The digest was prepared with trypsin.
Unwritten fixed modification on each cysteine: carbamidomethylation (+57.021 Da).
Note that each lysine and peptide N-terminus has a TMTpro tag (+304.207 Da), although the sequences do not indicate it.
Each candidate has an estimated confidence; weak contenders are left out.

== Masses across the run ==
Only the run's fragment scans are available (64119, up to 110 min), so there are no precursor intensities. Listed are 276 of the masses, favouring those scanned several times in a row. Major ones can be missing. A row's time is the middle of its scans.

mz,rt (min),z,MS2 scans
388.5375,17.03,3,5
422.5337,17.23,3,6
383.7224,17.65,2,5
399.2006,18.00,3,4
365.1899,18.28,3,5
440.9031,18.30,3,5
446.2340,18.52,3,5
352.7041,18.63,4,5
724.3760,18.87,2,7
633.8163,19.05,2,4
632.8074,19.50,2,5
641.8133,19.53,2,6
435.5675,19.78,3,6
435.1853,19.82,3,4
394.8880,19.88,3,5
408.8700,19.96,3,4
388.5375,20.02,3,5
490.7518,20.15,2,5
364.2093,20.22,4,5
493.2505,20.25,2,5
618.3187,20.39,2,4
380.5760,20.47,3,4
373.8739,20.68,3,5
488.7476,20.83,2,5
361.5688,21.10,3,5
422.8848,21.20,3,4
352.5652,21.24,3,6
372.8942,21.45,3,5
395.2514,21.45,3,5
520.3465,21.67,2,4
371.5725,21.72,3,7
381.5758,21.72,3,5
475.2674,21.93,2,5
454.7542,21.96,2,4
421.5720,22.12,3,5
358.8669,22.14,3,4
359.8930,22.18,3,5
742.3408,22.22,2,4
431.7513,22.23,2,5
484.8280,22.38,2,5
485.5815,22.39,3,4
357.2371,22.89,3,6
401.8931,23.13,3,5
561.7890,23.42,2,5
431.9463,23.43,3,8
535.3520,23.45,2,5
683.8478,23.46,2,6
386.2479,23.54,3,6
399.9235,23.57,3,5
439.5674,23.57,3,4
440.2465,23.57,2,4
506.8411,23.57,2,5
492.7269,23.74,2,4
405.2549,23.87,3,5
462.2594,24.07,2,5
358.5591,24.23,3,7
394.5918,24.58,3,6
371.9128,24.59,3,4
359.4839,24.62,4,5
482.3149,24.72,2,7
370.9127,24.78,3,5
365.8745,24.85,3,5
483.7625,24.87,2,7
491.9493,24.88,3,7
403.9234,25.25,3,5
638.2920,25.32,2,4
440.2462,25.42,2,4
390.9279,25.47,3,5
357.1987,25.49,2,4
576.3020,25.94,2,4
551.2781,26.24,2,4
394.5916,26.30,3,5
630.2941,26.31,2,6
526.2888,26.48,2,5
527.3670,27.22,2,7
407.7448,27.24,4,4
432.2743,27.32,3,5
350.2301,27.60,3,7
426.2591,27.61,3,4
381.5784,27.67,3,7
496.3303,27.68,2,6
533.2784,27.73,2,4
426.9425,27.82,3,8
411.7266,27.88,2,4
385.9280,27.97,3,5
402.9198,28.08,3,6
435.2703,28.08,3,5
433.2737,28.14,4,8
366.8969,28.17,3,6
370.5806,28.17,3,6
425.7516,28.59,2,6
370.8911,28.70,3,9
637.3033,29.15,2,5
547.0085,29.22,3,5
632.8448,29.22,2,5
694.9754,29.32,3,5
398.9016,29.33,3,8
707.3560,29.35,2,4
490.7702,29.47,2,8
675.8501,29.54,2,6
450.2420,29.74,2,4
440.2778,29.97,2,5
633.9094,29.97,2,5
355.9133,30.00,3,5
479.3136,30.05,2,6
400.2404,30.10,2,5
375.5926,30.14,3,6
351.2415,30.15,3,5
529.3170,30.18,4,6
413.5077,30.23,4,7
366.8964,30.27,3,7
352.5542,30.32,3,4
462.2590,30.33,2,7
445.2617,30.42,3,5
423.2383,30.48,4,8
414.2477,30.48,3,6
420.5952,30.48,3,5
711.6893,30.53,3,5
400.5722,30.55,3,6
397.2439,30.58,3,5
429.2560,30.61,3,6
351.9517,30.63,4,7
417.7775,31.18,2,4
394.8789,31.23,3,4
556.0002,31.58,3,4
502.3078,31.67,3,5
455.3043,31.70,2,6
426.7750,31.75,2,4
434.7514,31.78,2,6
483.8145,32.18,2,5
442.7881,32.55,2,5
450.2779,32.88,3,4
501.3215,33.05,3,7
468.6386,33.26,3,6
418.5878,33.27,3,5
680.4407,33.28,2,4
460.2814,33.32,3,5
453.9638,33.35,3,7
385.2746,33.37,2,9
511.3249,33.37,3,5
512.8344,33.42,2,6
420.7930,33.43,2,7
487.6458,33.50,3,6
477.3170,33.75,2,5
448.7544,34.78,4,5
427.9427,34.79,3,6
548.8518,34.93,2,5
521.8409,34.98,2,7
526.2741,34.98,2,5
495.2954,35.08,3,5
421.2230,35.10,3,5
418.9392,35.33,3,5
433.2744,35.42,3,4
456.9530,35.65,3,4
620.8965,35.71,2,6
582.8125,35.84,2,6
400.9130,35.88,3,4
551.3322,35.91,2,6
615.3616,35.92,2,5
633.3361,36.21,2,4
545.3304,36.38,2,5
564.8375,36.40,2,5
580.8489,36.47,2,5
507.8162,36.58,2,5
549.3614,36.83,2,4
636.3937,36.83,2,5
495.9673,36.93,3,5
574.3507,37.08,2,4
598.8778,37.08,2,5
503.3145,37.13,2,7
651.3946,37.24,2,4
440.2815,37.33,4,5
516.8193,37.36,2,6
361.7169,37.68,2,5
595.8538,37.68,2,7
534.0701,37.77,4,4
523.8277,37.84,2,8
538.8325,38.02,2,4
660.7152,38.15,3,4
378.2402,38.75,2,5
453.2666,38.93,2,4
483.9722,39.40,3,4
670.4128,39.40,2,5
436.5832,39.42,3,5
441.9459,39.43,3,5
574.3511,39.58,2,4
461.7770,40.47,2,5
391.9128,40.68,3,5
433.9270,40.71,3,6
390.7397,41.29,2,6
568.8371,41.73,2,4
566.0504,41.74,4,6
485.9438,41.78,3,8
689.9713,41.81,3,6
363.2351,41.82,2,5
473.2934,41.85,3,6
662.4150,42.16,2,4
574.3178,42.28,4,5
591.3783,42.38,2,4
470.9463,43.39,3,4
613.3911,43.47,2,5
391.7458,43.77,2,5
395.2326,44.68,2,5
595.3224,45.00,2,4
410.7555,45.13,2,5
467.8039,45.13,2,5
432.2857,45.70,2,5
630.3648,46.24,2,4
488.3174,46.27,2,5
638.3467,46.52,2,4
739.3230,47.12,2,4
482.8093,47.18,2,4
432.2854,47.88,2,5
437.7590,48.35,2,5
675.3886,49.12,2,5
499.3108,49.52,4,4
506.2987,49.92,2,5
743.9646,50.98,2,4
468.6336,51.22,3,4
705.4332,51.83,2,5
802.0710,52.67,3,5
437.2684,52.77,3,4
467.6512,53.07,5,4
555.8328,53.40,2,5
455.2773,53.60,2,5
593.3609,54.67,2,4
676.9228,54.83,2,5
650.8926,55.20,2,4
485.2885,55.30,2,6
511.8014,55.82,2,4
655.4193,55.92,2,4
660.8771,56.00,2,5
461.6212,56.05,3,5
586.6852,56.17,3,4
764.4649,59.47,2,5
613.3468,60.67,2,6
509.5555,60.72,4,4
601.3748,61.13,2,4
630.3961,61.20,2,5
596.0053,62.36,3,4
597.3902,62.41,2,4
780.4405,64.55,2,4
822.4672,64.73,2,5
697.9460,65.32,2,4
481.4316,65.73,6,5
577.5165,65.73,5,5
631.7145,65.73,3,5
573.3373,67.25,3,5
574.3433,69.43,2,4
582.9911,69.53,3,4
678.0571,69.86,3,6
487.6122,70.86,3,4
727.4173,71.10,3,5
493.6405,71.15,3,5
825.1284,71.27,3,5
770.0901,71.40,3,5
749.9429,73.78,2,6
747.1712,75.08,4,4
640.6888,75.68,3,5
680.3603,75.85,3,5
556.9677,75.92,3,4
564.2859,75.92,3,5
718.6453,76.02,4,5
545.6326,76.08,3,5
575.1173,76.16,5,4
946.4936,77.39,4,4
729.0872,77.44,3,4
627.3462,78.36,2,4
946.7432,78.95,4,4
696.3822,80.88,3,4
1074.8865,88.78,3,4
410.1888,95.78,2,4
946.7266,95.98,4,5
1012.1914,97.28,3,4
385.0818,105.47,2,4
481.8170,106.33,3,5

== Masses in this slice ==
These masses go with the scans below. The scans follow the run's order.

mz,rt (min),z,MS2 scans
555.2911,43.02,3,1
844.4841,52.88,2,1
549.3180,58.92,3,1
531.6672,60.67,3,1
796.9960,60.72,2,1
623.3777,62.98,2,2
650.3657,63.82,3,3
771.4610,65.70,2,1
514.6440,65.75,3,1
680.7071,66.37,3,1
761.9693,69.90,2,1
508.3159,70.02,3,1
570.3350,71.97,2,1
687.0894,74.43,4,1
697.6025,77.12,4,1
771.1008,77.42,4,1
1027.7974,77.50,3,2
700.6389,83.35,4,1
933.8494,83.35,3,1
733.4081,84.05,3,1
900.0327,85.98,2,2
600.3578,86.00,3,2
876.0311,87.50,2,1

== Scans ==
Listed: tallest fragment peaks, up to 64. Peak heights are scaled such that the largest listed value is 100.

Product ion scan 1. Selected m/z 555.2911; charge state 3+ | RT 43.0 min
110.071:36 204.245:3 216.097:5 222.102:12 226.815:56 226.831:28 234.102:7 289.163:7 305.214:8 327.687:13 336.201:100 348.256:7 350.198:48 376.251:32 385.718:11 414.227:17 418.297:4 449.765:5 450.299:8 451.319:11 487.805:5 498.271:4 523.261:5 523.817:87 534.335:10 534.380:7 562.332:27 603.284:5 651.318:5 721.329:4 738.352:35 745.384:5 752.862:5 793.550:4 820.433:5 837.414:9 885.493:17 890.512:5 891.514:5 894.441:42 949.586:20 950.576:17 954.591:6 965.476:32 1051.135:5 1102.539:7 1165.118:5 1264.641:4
Possible peptides:
#1 AWHAGVSQYQGR 0.99
Labelled peaks: 350.198 -> b3++; 894.441 -> y8; 110.071 -> imm(H); 738.352 -> y6; 965.476 -> y9; 376.251 -> b1; 562.332 -> b2; 414.227 -> b5++; 385.718 -> b4++; 534.335 -> a2; 837.414 -> y7; 305.214 -> cleaved tag; 348.256 -> a1; 1102.539 -> y10; 216.097 -> SQ internal; 651.318 -> y5; 745.384 -> b11++; 523.261 -> y4; 721.329 -> y6-NH3; 498.271 -> b7-H2O++

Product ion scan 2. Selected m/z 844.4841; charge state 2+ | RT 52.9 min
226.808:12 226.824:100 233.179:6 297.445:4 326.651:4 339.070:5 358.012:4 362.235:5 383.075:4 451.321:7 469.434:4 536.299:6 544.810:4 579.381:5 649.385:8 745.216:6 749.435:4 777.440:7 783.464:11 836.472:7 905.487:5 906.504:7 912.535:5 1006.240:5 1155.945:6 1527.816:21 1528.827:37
Possible peptides:
#1 GSSLQQGFQK 0.99
Labelled peaks: 783.464 -> y4; 649.385 -> b4; 777.440 -> b5; 451.321 -> y1; 536.299 -> b3; 905.487 -> b6; 362.235 -> b1; 579.381 -> y2

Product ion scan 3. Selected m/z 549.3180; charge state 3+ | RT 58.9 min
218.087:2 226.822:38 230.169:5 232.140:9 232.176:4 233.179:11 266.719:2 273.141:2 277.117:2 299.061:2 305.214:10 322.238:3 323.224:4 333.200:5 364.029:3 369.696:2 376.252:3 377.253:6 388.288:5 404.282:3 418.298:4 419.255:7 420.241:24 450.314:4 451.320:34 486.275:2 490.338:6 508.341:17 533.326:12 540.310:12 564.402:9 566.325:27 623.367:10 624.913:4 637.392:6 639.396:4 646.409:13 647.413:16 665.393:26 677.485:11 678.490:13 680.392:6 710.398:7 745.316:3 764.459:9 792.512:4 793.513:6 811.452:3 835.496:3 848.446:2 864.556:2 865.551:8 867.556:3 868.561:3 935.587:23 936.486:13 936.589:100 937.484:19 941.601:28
Possible peptides:
#1 NFVVATSDGK 0.99
Labelled peaks: 451.320 -> y1; 566.325 -> b2; 665.393 -> b3; 508.341 -> y2; 305.214 -> cleaved tag; 623.367 -> y3; 764.459 -> b4; 710.398 -> y4; 419.255 -> b1; 637.392 -> a3; 835.496 -> b5; 811.452 -> y5

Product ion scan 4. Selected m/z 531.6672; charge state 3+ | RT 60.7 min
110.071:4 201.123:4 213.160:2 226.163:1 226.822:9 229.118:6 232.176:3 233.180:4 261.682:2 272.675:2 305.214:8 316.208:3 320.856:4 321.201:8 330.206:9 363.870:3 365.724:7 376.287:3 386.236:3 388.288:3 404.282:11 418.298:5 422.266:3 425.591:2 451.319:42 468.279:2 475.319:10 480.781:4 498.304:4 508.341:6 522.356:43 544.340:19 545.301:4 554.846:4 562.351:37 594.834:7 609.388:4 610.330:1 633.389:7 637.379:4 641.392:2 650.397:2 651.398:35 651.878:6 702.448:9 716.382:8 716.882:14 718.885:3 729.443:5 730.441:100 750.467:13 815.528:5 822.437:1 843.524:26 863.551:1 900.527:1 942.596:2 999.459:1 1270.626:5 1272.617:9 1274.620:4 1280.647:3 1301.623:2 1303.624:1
Possible peptides:
#1 VASPAIVEAK 0.90
#2 VLPQTEVAK 0.05
Labelled peaks (first sequence): 730.441 -> b5; 522.356 -> y2; 451.319 -> y1; 562.351 -> b3; 651.398 -> y3; 843.524 -> b6; 544.340 -> b3-H2O; 750.467 -> y4; 404.282 -> b1; 475.319 -> b2; 702.448 -> a5; 305.214 -> cleaved tag; 633.389 -> y3-H2O; 229.118 -> VE internal; 815.528 -> a6; 201.123 -> VE-CO internal; 376.287 -> a1; 641.392 -> b4-H2O; 261.682 -> y2++; 213.160 -> IV internal; 942.596 -> b7; 863.551 -> y5; 226.163 -> y1++

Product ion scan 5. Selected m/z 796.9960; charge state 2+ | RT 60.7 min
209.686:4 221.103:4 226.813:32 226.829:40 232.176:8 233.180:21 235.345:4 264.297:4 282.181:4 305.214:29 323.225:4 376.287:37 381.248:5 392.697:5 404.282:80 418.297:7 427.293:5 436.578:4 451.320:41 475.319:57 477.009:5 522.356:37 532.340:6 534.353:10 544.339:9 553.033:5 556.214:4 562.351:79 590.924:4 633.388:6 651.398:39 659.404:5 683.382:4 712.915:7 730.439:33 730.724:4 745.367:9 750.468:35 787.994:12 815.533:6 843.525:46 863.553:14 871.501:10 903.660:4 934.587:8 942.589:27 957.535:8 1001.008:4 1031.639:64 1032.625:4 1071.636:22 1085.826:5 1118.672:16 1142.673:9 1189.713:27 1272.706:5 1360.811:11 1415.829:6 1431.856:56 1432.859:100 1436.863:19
Same neutral mass as scan 4, in a different charge state and at about the same time. Shared peaks include that scan's b5, b6, b7, y1, y2, y3, y4 and y5.
Possible peptides:
#1 VASPAIVEAK 0.90
#2 VLPQTEVAK 0.05
Labelled peaks (first sequence): 404.282 -> b1; 562.351 -> b3; 1031.639 -> y7; 475.319 -> b2; 843.525 -> b6; 451.320 -> y1; 651.398 -> y3; 522.356 -> y2; 376.287 -> a1; 750.468 -> y4; 730.439 -> b5; 305.214 -> cleaved tag; 1189.713 -> y9; 942.589 -> b7; 1071.636 -> b8; 1118.672 -> y8; 863.553 -> y5; 787.994 -> precursor-H2O++; 534.353 -> a3; 1142.673 -> b9; 544.339 -> b3-H2O; 934.587 -> y6; 815.533 -> a6; 633.388 -> y3-H2O; 659.404 -> b4; 381.248 -> PAIV internal; 282.181 -> PAI internal

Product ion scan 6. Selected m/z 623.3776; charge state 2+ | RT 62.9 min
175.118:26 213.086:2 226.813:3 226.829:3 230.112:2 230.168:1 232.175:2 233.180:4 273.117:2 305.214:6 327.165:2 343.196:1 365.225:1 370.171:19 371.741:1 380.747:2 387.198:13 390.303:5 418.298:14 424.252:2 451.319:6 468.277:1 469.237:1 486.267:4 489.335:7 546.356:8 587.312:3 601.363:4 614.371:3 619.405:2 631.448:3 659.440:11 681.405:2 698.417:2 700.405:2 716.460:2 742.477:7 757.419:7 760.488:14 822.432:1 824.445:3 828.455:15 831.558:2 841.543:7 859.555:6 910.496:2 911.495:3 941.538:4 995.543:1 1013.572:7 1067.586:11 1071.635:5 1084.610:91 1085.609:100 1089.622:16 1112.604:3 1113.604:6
Possible peptides:
#1 LAGITVPDR 0.99
Labelled peaks: 175.118 -> y1; 370.171 -> y3-NH3; 828.455 -> y8; 760.488 -> b5; 418.298 -> b1; 387.198 -> y3; 659.440 -> b4; 546.356 -> b3; 489.335 -> b2; 742.477 -> b5-H2O; 841.543 -> b6-H2O; 757.419 -> y7; 859.555 -> b6; 305.214 -> cleaved tag; 390.303 -> a1; 1071.635 -> b8; 486.267 -> y4; 614.371 -> precursor-H2O++; 587.312 -> y5; 631.448 -> a4; 273.117 -> y2-NH3; 831.558 -> a6; 343.196 -> AGIT internal; 469.237 -> y4-NH3

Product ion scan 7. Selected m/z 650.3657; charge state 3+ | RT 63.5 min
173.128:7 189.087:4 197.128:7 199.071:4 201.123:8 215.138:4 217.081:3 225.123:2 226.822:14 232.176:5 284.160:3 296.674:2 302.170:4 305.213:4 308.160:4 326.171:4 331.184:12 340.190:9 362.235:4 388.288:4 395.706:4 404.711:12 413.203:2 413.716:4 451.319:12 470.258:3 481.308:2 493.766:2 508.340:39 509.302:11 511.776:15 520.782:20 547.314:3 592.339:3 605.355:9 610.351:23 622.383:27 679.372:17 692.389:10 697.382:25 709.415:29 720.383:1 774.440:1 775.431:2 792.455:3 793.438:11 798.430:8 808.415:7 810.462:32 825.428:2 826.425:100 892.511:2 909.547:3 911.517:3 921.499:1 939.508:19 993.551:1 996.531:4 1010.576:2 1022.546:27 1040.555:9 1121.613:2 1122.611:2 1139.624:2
Possible peptides:
#1 GFTSEITVTSNGK 0.99
Labelled peaks: 826.425 -> b5; 508.340 -> y2; 810.462 -> y5; 709.415 -> y4; 1022.546 -> b7-H2O; 622.383 -> y3; 697.382 -> b4; 610.351 -> b3; 939.508 -> b6; 679.372 -> b4-H2O; 451.319 -> y1; 509.302 -> b2; 793.438 -> y5-NH3; 692.389 -> y4-NH3; 1040.555 -> b7; 605.355 -> y3-NH3; 798.430 -> a5; 201.123 -> TV internal; 197.128 -> IT-H2O internal; 173.128 -> TV-CO internal; 808.415 -> b5-H2O; 199.071 -> SE-H2O internal; 305.213 -> cleaved tag; 362.235 -> b1; 302.170 -> TVT internal; 215.138 -> IT internal; 189.087 -> TS internal; 284.160 -> TVT-H2O internal; 911.517 -> a6; 592.339 -> b3-H2O; 792.455 -> y5-H2O; 217.081 -> SE internal; 481.308 -> a2; 1010.576 -> y7; 1122.611 -> b8-H2O M+1; 892.511 -> y6-NH3; 1121.613 -> b8-H2O; 1139.624 -> b8; 921.499 -> b6-H2O; 993.551 -> y7-NH3

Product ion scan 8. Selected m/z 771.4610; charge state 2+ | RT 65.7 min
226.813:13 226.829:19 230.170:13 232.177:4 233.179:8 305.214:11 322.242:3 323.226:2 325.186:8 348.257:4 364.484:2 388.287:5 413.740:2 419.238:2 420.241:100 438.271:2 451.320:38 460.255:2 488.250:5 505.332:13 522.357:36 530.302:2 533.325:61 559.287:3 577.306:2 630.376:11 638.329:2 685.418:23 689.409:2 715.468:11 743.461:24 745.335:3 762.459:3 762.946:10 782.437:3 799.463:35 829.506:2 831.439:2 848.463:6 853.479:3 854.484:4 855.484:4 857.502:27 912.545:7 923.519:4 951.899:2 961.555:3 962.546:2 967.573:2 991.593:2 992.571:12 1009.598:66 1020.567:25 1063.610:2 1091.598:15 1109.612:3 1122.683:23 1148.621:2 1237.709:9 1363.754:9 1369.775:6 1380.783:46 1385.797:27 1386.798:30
Possible peptides:
#1 DLPINYAK 0.75
#2 DIPINYAK 0.20
Labelled peaks (first sequence): 420.241 -> b1; 1009.598 -> y6; 533.325 -> b2; 451.320 -> y1; 522.357 -> y2; 799.463 -> y4; 857.502 -> b5; 1020.567 -> b6; 743.461 -> b4; 1122.683 -> y7; 685.418 -> y3; 1091.598 -> b7; 505.332 -> a2; 992.571 -> y6-NH3; 715.468 -> a4; 305.214 -> cleaved tag; 630.376 -> b3; 762.946 -> precursor-NH3++; 325.186 -> PIN internal; 912.545 -> y5; 488.250 -> PINY internal; 559.287 -> PINYA internal; 762.459 -> precursor-H2O++; 782.437 -> y4-NH3; 829.506 -> a5; 438.271 -> LPIN internal; 1063.610 -> a7

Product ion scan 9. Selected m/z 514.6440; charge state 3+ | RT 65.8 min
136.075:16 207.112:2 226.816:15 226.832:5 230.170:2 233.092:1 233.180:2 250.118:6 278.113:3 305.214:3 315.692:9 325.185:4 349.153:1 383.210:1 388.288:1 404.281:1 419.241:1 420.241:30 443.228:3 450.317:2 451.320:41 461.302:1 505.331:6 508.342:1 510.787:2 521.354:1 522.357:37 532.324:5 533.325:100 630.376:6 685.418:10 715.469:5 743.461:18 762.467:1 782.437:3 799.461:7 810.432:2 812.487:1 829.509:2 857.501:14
Possible peptides:
#1 DLPINYAK 0.75
#2 DIPINYAK 0.20
Labelled peaks (first sequence): 533.325 -> b2; 451.320 -> y1; 522.357 -> y2; 420.241 -> b1; 743.461 -> b4; 136.075 -> imm(Y); 857.501 -> b5; 685.418 -> y3; 799.461 -> y4; 505.331 -> a2; 250.118 -> NY-CO internal; 630.376 -> b3; 715.469 -> a4; 325.185 -> PIN internal; 782.437 -> y4-NH3; 278.113 -> NY internal; 305.214 -> cleaved tag; 829.509 -> a5; 349.153 -> NYA internal

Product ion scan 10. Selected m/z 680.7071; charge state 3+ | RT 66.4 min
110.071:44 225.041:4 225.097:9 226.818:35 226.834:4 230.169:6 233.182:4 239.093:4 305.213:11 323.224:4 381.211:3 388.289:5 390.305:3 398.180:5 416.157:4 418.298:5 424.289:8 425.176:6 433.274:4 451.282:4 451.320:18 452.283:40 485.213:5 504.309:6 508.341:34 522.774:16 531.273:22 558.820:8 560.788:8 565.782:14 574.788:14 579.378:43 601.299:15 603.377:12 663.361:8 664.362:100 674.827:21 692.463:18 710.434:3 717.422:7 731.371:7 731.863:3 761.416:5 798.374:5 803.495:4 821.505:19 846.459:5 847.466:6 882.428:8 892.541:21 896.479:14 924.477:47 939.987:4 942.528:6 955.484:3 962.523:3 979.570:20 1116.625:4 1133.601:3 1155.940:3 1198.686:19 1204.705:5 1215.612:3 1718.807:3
Possible peptides:
#1 FPDPYHSAELAGK 0.99
Labelled peaks: 664.362 -> b3; 924.477 -> b5; 110.071 -> imm(H); 579.378 -> y3; 452.283 -> b1; 508.341 -> y2; 531.273 -> b6++; 892.541 -> y6; 674.827 -> b9++; 979.570 -> y7; 821.505 -> y5; 692.463 -> y4; 451.320 -> y1; 601.299 -> b8-H2O++; 574.788 -> b7++; 565.782 -> b7-H2O++; 896.479 -> a5; 305.213 -> cleaved tag; 225.097 -> HS internal; 558.820 -> y8++; 424.289 -> a1; 731.371 -> b10++; 425.176 -> HSAE internal; 485.213 -> PYHS internal; 761.416 -> b4; 398.180 -> PYH internal; 1116.625 -> y8; 803.495 -> y5-H2O

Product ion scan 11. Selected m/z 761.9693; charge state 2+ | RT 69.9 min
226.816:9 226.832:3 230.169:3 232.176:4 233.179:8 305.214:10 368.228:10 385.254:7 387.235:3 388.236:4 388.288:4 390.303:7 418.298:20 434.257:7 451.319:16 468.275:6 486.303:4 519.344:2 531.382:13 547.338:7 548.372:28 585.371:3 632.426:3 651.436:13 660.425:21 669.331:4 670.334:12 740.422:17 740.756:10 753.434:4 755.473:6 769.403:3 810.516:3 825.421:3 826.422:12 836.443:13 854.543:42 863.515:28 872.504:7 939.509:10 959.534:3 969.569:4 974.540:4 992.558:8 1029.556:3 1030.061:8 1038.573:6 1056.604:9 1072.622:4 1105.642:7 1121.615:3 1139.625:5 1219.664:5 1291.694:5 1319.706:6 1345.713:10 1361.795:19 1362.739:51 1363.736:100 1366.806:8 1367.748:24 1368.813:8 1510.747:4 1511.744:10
Possible peptides:
#1 LIEPDSLK 0.90
#2 IIEPDSLK 0.05
Labelled peaks (first sequence): 863.515 -> y5; 660.425 -> b3; 418.298 -> b1; 451.319 -> y1; 651.436 -> y3; 531.382 -> b2; 305.214 -> cleaved tag; 992.558 -> y6; 872.504 -> b5; 390.303 -> a1; 1105.642 -> y7; 974.540 -> y6-H2O; 1072.622 -> b7; 632.426 -> a3; 959.534 -> b6
Another precursor seems to contribute: YSDVGLVTPLR [z=2] - 385.254 -> y3; 486.303 -> y4; 585.371 -> y5; 670.334 -> b3; 755.473 -> y7; 769.403 -> b4; 826.422 -> b5; 854.543 -> y8; 939.509 -> b6; 969.569 -> y9; 1038.573 -> b7; 1056.604 -> y10; 1139.625 -> b8

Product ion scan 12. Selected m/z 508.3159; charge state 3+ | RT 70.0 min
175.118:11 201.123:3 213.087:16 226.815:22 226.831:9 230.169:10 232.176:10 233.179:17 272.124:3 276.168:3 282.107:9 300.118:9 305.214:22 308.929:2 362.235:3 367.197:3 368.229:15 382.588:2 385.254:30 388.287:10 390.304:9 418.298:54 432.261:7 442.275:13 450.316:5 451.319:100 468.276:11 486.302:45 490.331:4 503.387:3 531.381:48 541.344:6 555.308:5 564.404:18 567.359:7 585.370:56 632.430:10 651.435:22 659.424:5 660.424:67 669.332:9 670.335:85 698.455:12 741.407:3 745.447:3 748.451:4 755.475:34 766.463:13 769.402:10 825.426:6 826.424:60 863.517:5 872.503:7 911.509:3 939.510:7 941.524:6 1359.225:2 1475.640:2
The same neutral mass as scan 11, in a different charge state and at about the same time. Recurring here: that scan's b1, b2, b3, b5, y1, y3 and y5.
Possible peptides:
#1 LIEPDSLK 0.90
#2 IIEPDSLK 0.05
Labelled peaks (first sequence): 451.319 -> y1; 660.424 -> b3; 418.298 -> b1; 531.381 -> b2; 651.435 -> y3; 305.214 -> cleaved tag; 564.404 -> y2; 766.463 -> y4; 632.430 -> a3; 300.118 -> PDS internal; 390.304 -> a1; 282.107 -> PDS-H2O internal; 872.503 -> b5; 432.261 -> y5++; 941.524 -> b6-H2O; 863.517 -> y5; 748.451 -> y4-H2O; 503.387 -> a2
Another precursor seems to contribute: YSDVGLVTPLR [z=3] - 175.118 -> y1; 385.254 -> y3; 486.302 -> y4; 555.308 -> b2; 585.370 -> y5; 670.335 -> b3; 698.455 -> y6; 755.475 -> y7; 769.402 -> b4; 826.424 -> b5; 939.510 -> b6

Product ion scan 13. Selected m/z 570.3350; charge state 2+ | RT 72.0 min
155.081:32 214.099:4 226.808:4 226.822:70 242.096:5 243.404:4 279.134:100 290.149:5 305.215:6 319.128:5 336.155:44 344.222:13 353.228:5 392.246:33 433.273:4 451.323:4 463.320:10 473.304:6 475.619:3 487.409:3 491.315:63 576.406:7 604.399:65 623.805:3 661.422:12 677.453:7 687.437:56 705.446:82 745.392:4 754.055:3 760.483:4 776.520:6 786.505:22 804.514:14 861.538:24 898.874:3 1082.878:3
Possible peptides: not identified

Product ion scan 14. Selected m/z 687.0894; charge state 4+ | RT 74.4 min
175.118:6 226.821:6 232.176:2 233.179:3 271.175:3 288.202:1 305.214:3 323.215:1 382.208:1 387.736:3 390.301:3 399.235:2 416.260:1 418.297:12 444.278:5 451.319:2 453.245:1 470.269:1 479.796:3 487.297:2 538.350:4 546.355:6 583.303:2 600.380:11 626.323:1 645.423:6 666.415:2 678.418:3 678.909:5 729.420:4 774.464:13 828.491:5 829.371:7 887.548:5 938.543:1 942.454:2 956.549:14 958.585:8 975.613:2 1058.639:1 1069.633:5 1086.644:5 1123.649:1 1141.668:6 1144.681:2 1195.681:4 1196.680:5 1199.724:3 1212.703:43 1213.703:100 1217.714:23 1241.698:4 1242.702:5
Possible peptides:
#1 YDMDLVVCGHHQDFWSK 0.90
Labelled peaks: 829.371 -> b4; 538.350 -> y2; 305.214 -> cleaved tag; 451.319 -> y1; 583.303 -> b2; 942.454 -> b5; 626.323 -> y7++
Another precursor seems to contribute: LQVELAQLR [z=2] - 175.118 -> y1; 288.202 -> y2; 416.260 -> y3; 487.297 -> y4; 546.355 -> b2; 600.380 -> y5; 645.423 -> b3; 729.420 -> y6; 774.464 -> b4; 828.491 -> y7; 887.548 -> b5; 956.549 -> y8; 958.585 -> b6; 1086.644 -> b7; 1199.724 -> b8

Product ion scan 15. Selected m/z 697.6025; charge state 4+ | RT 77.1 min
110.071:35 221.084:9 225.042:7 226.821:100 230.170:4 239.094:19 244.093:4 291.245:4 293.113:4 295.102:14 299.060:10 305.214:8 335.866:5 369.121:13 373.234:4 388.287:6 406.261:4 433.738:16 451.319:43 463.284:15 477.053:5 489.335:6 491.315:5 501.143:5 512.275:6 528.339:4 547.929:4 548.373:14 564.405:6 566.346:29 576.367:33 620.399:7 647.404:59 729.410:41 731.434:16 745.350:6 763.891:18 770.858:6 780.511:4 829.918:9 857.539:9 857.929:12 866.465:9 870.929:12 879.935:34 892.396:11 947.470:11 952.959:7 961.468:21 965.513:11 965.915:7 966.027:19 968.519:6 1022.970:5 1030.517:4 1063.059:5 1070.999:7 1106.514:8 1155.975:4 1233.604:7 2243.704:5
Possible peptides: no peptide assigned

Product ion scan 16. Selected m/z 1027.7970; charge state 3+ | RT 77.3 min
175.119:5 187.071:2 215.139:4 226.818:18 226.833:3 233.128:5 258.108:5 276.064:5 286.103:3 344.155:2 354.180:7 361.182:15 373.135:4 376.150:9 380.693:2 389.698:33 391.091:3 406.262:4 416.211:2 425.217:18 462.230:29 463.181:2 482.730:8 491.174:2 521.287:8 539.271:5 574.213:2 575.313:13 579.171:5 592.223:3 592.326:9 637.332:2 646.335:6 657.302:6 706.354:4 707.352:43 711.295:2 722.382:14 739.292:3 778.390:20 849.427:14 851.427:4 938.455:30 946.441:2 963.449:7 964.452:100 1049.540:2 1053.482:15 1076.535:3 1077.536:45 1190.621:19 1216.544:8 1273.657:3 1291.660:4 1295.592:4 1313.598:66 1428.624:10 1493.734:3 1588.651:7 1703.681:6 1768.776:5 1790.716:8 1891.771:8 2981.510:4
Possible peptides:
#1 TDADAADLITSDCDPYDSEFITGER 0.99
Labelled peaks: 964.452 -> b7; 1313.598 -> y11; 1077.536 -> b8; 707.352 -> b4; 938.455 -> y8; 462.230 -> y4; 778.390 -> b5; 1190.621 -> b9; 1053.482 -> y9; 361.182 -> y3; 722.382 -> y6; 849.427 -> b6; 575.313 -> y5; 1428.624 -> y12; 376.150 -> DPY internal; 592.326 -> b3; 1891.771 -> y16; 521.287 -> b2; 1790.716 -> y15; 1216.544 -> y10; 1588.651 -> y13; 657.302 -> y11++; 1703.681 -> y14; 175.119 -> y1; 258.108 -> ADA internal; 276.064 -> DC internal; 1768.776 -> b14; 851.427 -> y7; 373.135 -> DADA internal; 406.262 -> b1; 1291.660 -> b10; 215.139 -> IT internal; 1295.592 -> y11-H2O; 592.223 -> PYDSE internal; 391.091 -> DCD internal; 1273.657 -> b10-H2O; 739.292 -> PYDSEF internal; 1493.734 -> b12; 187.071 -> DA internal; 463.181 -> PYDS internal; 1049.540 -> a8; 946.441 -> b7-H2O; 344.155 -> y3-NH3; 491.174 -> DPYD internal

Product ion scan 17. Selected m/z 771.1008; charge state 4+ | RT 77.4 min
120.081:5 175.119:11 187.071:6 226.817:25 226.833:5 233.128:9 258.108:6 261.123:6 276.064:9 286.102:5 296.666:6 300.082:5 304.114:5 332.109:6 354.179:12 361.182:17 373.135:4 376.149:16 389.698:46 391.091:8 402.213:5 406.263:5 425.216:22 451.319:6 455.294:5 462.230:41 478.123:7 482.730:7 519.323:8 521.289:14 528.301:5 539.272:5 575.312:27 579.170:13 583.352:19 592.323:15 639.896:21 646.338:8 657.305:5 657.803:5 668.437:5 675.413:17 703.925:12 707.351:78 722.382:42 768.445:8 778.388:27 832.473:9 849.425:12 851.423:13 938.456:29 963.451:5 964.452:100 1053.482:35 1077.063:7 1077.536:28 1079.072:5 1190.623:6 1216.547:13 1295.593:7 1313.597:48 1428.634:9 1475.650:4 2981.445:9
Same neutral mass as scan 16, at another charge and at about the same time. The peaks in common include scan 16's y6, y7, y8, y9, y10, y11, y11++ and y12.
Possible peptides:
#1 TDADAADLITSDCDPYDSEFITGER 0.99
Labelled peaks: 964.452 -> b7; 707.351 -> b4; 1313.597 -> y11; 722.382 -> y6; 462.230 -> y4; 1053.482 -> y9; 938.456 -> y8; 1077.536 -> b8; 778.388 -> b5; 575.312 -> y5; 361.182 -> y3; 376.149 -> DPY internal; 592.323 -> b3; 521.289 -> b2; 1216.547 -> y10; 851.423 -> y7; 849.425 -> b6; 175.119 -> y1; 276.064 -> DC internal; 233.128 -> PY-CO internal; 1428.634 -> y12; 391.091 -> DCD internal; 478.123 -> SDCD internal; 1295.593 -> y11-H2O; 258.108 -> ADA internal; 1190.623 -> b9; 261.123 -> PY internal; 332.109 -> DSE internal; 187.071 -> DA internal; 120.081 -> imm(F); 657.803 -> y11++ M+1; 657.305 -> y11++; 304.114 -> TSD internal; 406.263 -> b1; 286.102 -> TSD-H2O internal; 373.135 -> DADA internal

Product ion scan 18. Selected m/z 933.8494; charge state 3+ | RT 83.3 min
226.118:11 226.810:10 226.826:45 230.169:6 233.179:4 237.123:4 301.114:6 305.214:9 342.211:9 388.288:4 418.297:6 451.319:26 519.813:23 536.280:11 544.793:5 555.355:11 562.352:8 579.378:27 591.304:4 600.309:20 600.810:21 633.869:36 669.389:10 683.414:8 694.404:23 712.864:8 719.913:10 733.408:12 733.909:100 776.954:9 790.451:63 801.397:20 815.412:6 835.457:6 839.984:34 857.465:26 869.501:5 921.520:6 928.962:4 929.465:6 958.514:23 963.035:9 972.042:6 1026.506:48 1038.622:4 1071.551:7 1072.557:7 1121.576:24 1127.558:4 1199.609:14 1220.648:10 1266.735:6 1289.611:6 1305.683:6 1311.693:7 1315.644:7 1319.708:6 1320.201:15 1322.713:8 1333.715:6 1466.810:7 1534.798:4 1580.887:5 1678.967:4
Possible peptides:
#1 WKDLDAEIVYTYDQK 0.99
Labelled peaks: 733.909 -> b7++; 790.451 -> b8++; 633.869 -> b5++; 839.984 -> b9++; 579.378 -> y2; 451.319 -> y1; 857.465 -> y4; 1121.576 -> y6; 958.514 -> y5; 519.813 -> b3++; 694.404 -> y3; 669.389 -> b6++; 1220.648 -> y7; 305.214 -> cleaved tag; 963.035 -> b11-H2O++; 562.352 -> y2-NH3; 1466.810 -> b7; 921.520 -> b10++; 972.042 -> b11++; 1266.735 -> b5; 1678.967 -> b9; 1038.622 -> b3
Another precursor seems to contribute: LHQWSDQPQFGLDFDNALSTTPQPNTWQR [z=4] - 555.355 -> b2; 683.414 -> b3; 801.397 -> y6; 1026.506 -> y8; 1071.551 -> b6; 1127.558 -> y9; 1199.609 -> b7; 1315.644 -> y11

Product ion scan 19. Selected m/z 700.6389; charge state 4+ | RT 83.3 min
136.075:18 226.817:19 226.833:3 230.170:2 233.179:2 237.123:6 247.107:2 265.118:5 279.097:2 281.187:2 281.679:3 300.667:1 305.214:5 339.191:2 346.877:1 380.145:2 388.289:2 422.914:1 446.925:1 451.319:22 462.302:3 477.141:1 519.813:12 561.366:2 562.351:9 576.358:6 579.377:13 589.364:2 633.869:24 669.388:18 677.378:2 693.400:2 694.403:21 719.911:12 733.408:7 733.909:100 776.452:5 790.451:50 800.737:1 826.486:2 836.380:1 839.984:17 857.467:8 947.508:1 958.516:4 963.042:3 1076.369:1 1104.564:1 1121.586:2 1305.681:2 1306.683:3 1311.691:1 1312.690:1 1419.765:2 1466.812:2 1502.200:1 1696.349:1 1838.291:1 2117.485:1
Same neutral mass as scan 18, in a different charge state and at about the same time. Recurring here: that scan's b8++, b9++, y1, y2, y3, y4, y5 and y6.
Possible peptides:
#1 WKDLDAEIVYTYDQK 0.99
Labelled peaks: 733.909 -> b7++; 790.451 -> b8++; 633.869 -> b5++; 451.319 -> y1; 694.403 -> y3; 669.388 -> b6++; 136.075 -> imm(Y); 839.984 -> b9++; 579.377 -> y2; 519.813 -> b3++; 562.351 -> y2-NH3; 857.467 -> y4; 237.123 -> YT-CO internal; 576.358 -> b4++; 265.118 -> YT internal; 305.214 -> cleaved tag; 958.516 -> y5; 963.042 -> b11-H2O++; 462.302 -> b2++; 281.679 -> y2-NH3++; 247.107 -> YT-H2O internal; 1121.586 -> y6; 561.366 -> y2-H2O; 380.145 -> TYD internal; 677.378 -> y3-NH3; 279.097 -> YD internal; 1466.812 -> b7; 339.191 -> y3-NH3++

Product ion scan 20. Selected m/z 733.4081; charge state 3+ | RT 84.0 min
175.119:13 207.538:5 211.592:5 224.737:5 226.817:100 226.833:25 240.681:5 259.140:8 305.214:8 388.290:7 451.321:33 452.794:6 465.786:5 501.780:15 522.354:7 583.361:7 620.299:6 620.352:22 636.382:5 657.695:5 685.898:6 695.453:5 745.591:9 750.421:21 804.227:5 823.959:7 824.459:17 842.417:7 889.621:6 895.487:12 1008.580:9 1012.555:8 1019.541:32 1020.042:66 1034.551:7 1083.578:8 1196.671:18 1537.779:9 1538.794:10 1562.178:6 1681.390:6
Possible peptides:
#1 VTRPEDLALAEFYLTR 0.99
Labelled peaks: 750.421 -> b11++; 1196.671 -> y10; 501.780 -> b6++; 175.119 -> y1; 1538.794 -> y13 M+1; 1537.779 -> y13; 1083.578 -> y9; 1012.555 -> y8; 259.140 -> y2-NH3; 305.214 -> cleaved tag; 823.959 -> b12++; 685.898 -> b10++

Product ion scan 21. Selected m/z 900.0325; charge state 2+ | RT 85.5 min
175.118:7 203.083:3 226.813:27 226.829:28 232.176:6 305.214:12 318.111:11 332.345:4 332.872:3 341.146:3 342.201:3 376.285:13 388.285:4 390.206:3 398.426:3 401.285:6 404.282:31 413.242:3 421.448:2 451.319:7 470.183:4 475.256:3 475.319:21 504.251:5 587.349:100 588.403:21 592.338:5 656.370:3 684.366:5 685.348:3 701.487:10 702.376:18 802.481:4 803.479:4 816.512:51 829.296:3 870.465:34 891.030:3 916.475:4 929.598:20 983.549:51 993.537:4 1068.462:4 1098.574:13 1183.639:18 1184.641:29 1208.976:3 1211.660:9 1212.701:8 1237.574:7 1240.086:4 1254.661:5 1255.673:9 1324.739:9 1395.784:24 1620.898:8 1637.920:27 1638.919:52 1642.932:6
Possible peptides:
#1 VALLDIPAN[Deamidated]GEIIR 0.99
Labelled peaks: 587.349 -> y5; 983.549 -> y9; 816.512 -> b5; 870.465 -> y8; 404.282 -> b1; 1395.784 -> y13; 475.319 -> b2; 588.403 -> b3; 929.598 -> b6; 702.376 -> y6; 1098.574 -> y10; 376.285 -> a1; 305.214 -> cleaved tag; 701.487 -> b4; 1211.660 -> y11; 1324.739 -> y12; 1212.701 -> b9; 175.118 -> y1; 401.285 -> y3; 684.366 -> y6-H2O; 891.030 -> precursor-H2O++; 685.348 -> y6-NH3; 342.201 -> LLD internal; 341.146 -> PAN[Deamidated]G internal

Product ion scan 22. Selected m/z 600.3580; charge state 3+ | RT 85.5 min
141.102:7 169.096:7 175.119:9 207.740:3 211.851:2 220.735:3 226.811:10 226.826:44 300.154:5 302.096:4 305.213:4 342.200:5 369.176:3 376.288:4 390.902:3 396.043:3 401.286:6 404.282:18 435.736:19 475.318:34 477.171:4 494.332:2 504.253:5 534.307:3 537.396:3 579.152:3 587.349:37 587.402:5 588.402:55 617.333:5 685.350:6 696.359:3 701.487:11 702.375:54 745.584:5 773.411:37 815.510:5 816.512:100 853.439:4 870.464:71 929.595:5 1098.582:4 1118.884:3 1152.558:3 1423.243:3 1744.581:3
Same neutral mass as scan 21, in a different charge state and at about the same time. Recurring here: that scan's b5, b6, y1, y3, y5, y6, y8 and y10.
Possible peptides:
#1 VALLDIPAN[Deamidated]GEIIR 0.99
Labelled peaks: 816.512 -> b5; 870.464 -> y8; 588.402 -> b3; 702.375 -> y6; 587.349 -> y5; 773.411 -> y7; 475.318 -> b2; 435.736 -> y8++; 404.282 -> b1; 701.487 -> b4; 175.119 -> y1; 141.102 -> PA-CO internal; 169.096 -> PA internal; 401.286 -> y3; 685.350 -> y6-NH3; 300.154 -> GEI internal; 342.200 -> LLD internal; 929.595 -> b6; 376.288 -> a1; 305.213 -> cleaved tag; 853.439 -> y8-NH3; 302.096 -> N[Deamidated]GE internal; 1098.582 -> y10

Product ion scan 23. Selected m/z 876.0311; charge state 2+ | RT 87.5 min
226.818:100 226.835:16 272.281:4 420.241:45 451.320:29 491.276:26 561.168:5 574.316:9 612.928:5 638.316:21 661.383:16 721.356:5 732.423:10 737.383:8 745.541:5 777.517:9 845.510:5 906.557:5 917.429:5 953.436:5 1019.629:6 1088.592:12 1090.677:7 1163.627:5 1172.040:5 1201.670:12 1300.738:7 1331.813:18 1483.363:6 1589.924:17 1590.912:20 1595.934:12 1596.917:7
Possible peptides:
#1 N[Deamidated]GLAAIENLVK 0.99
Labelled peaks: 420.241 -> b1; 451.320 -> y1; 1331.813 -> y10; 661.383 -> b4; 1088.592 -> b8; 1201.670 -> b9; 732.423 -> b5; 777.517 -> y4; 1090.677 -> y7; 1300.738 -> b10; 1019.629 -> y6; 906.557 -> y5; 845.510 -> b6

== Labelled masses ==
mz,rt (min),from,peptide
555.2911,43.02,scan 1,AWHAGVSQYQGR
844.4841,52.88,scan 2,GSSLQQGFQK
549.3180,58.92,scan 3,NFVVATSDGK
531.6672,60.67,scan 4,VASPAIVEAK
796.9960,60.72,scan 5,VASPAIVEAK
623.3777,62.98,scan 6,LAGITVPDR
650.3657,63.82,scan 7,GFTSEITVTSNGK
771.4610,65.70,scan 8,DLPINYAK (I or L uncertain)
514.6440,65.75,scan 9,DLPINYAK (I or L uncertain)
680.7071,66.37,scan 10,FPDPYHSAELAGK
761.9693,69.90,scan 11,LIEPDSLK
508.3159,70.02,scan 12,LIEPDSLK
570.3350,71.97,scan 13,unknown
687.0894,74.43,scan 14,YDMDLVVCGHHQDFWSK
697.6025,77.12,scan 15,unknown
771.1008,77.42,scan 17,TDADAADLITSDCDPYDSEFITGER
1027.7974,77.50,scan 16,TDADAADLITSDCDPYDSEFITGER
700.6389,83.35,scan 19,WKDLDAEIVYTYDQK
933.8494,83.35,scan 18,WKDLDAEIVYTYDQK
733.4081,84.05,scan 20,VTRPEDLALAEFYLTR
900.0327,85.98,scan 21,VALLDIPAN[Deamidated]GEIIR
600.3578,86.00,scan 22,VALLDIPAN[Deamidated]GEIIR
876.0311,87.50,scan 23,N[Deamidated]GLAAIENLVK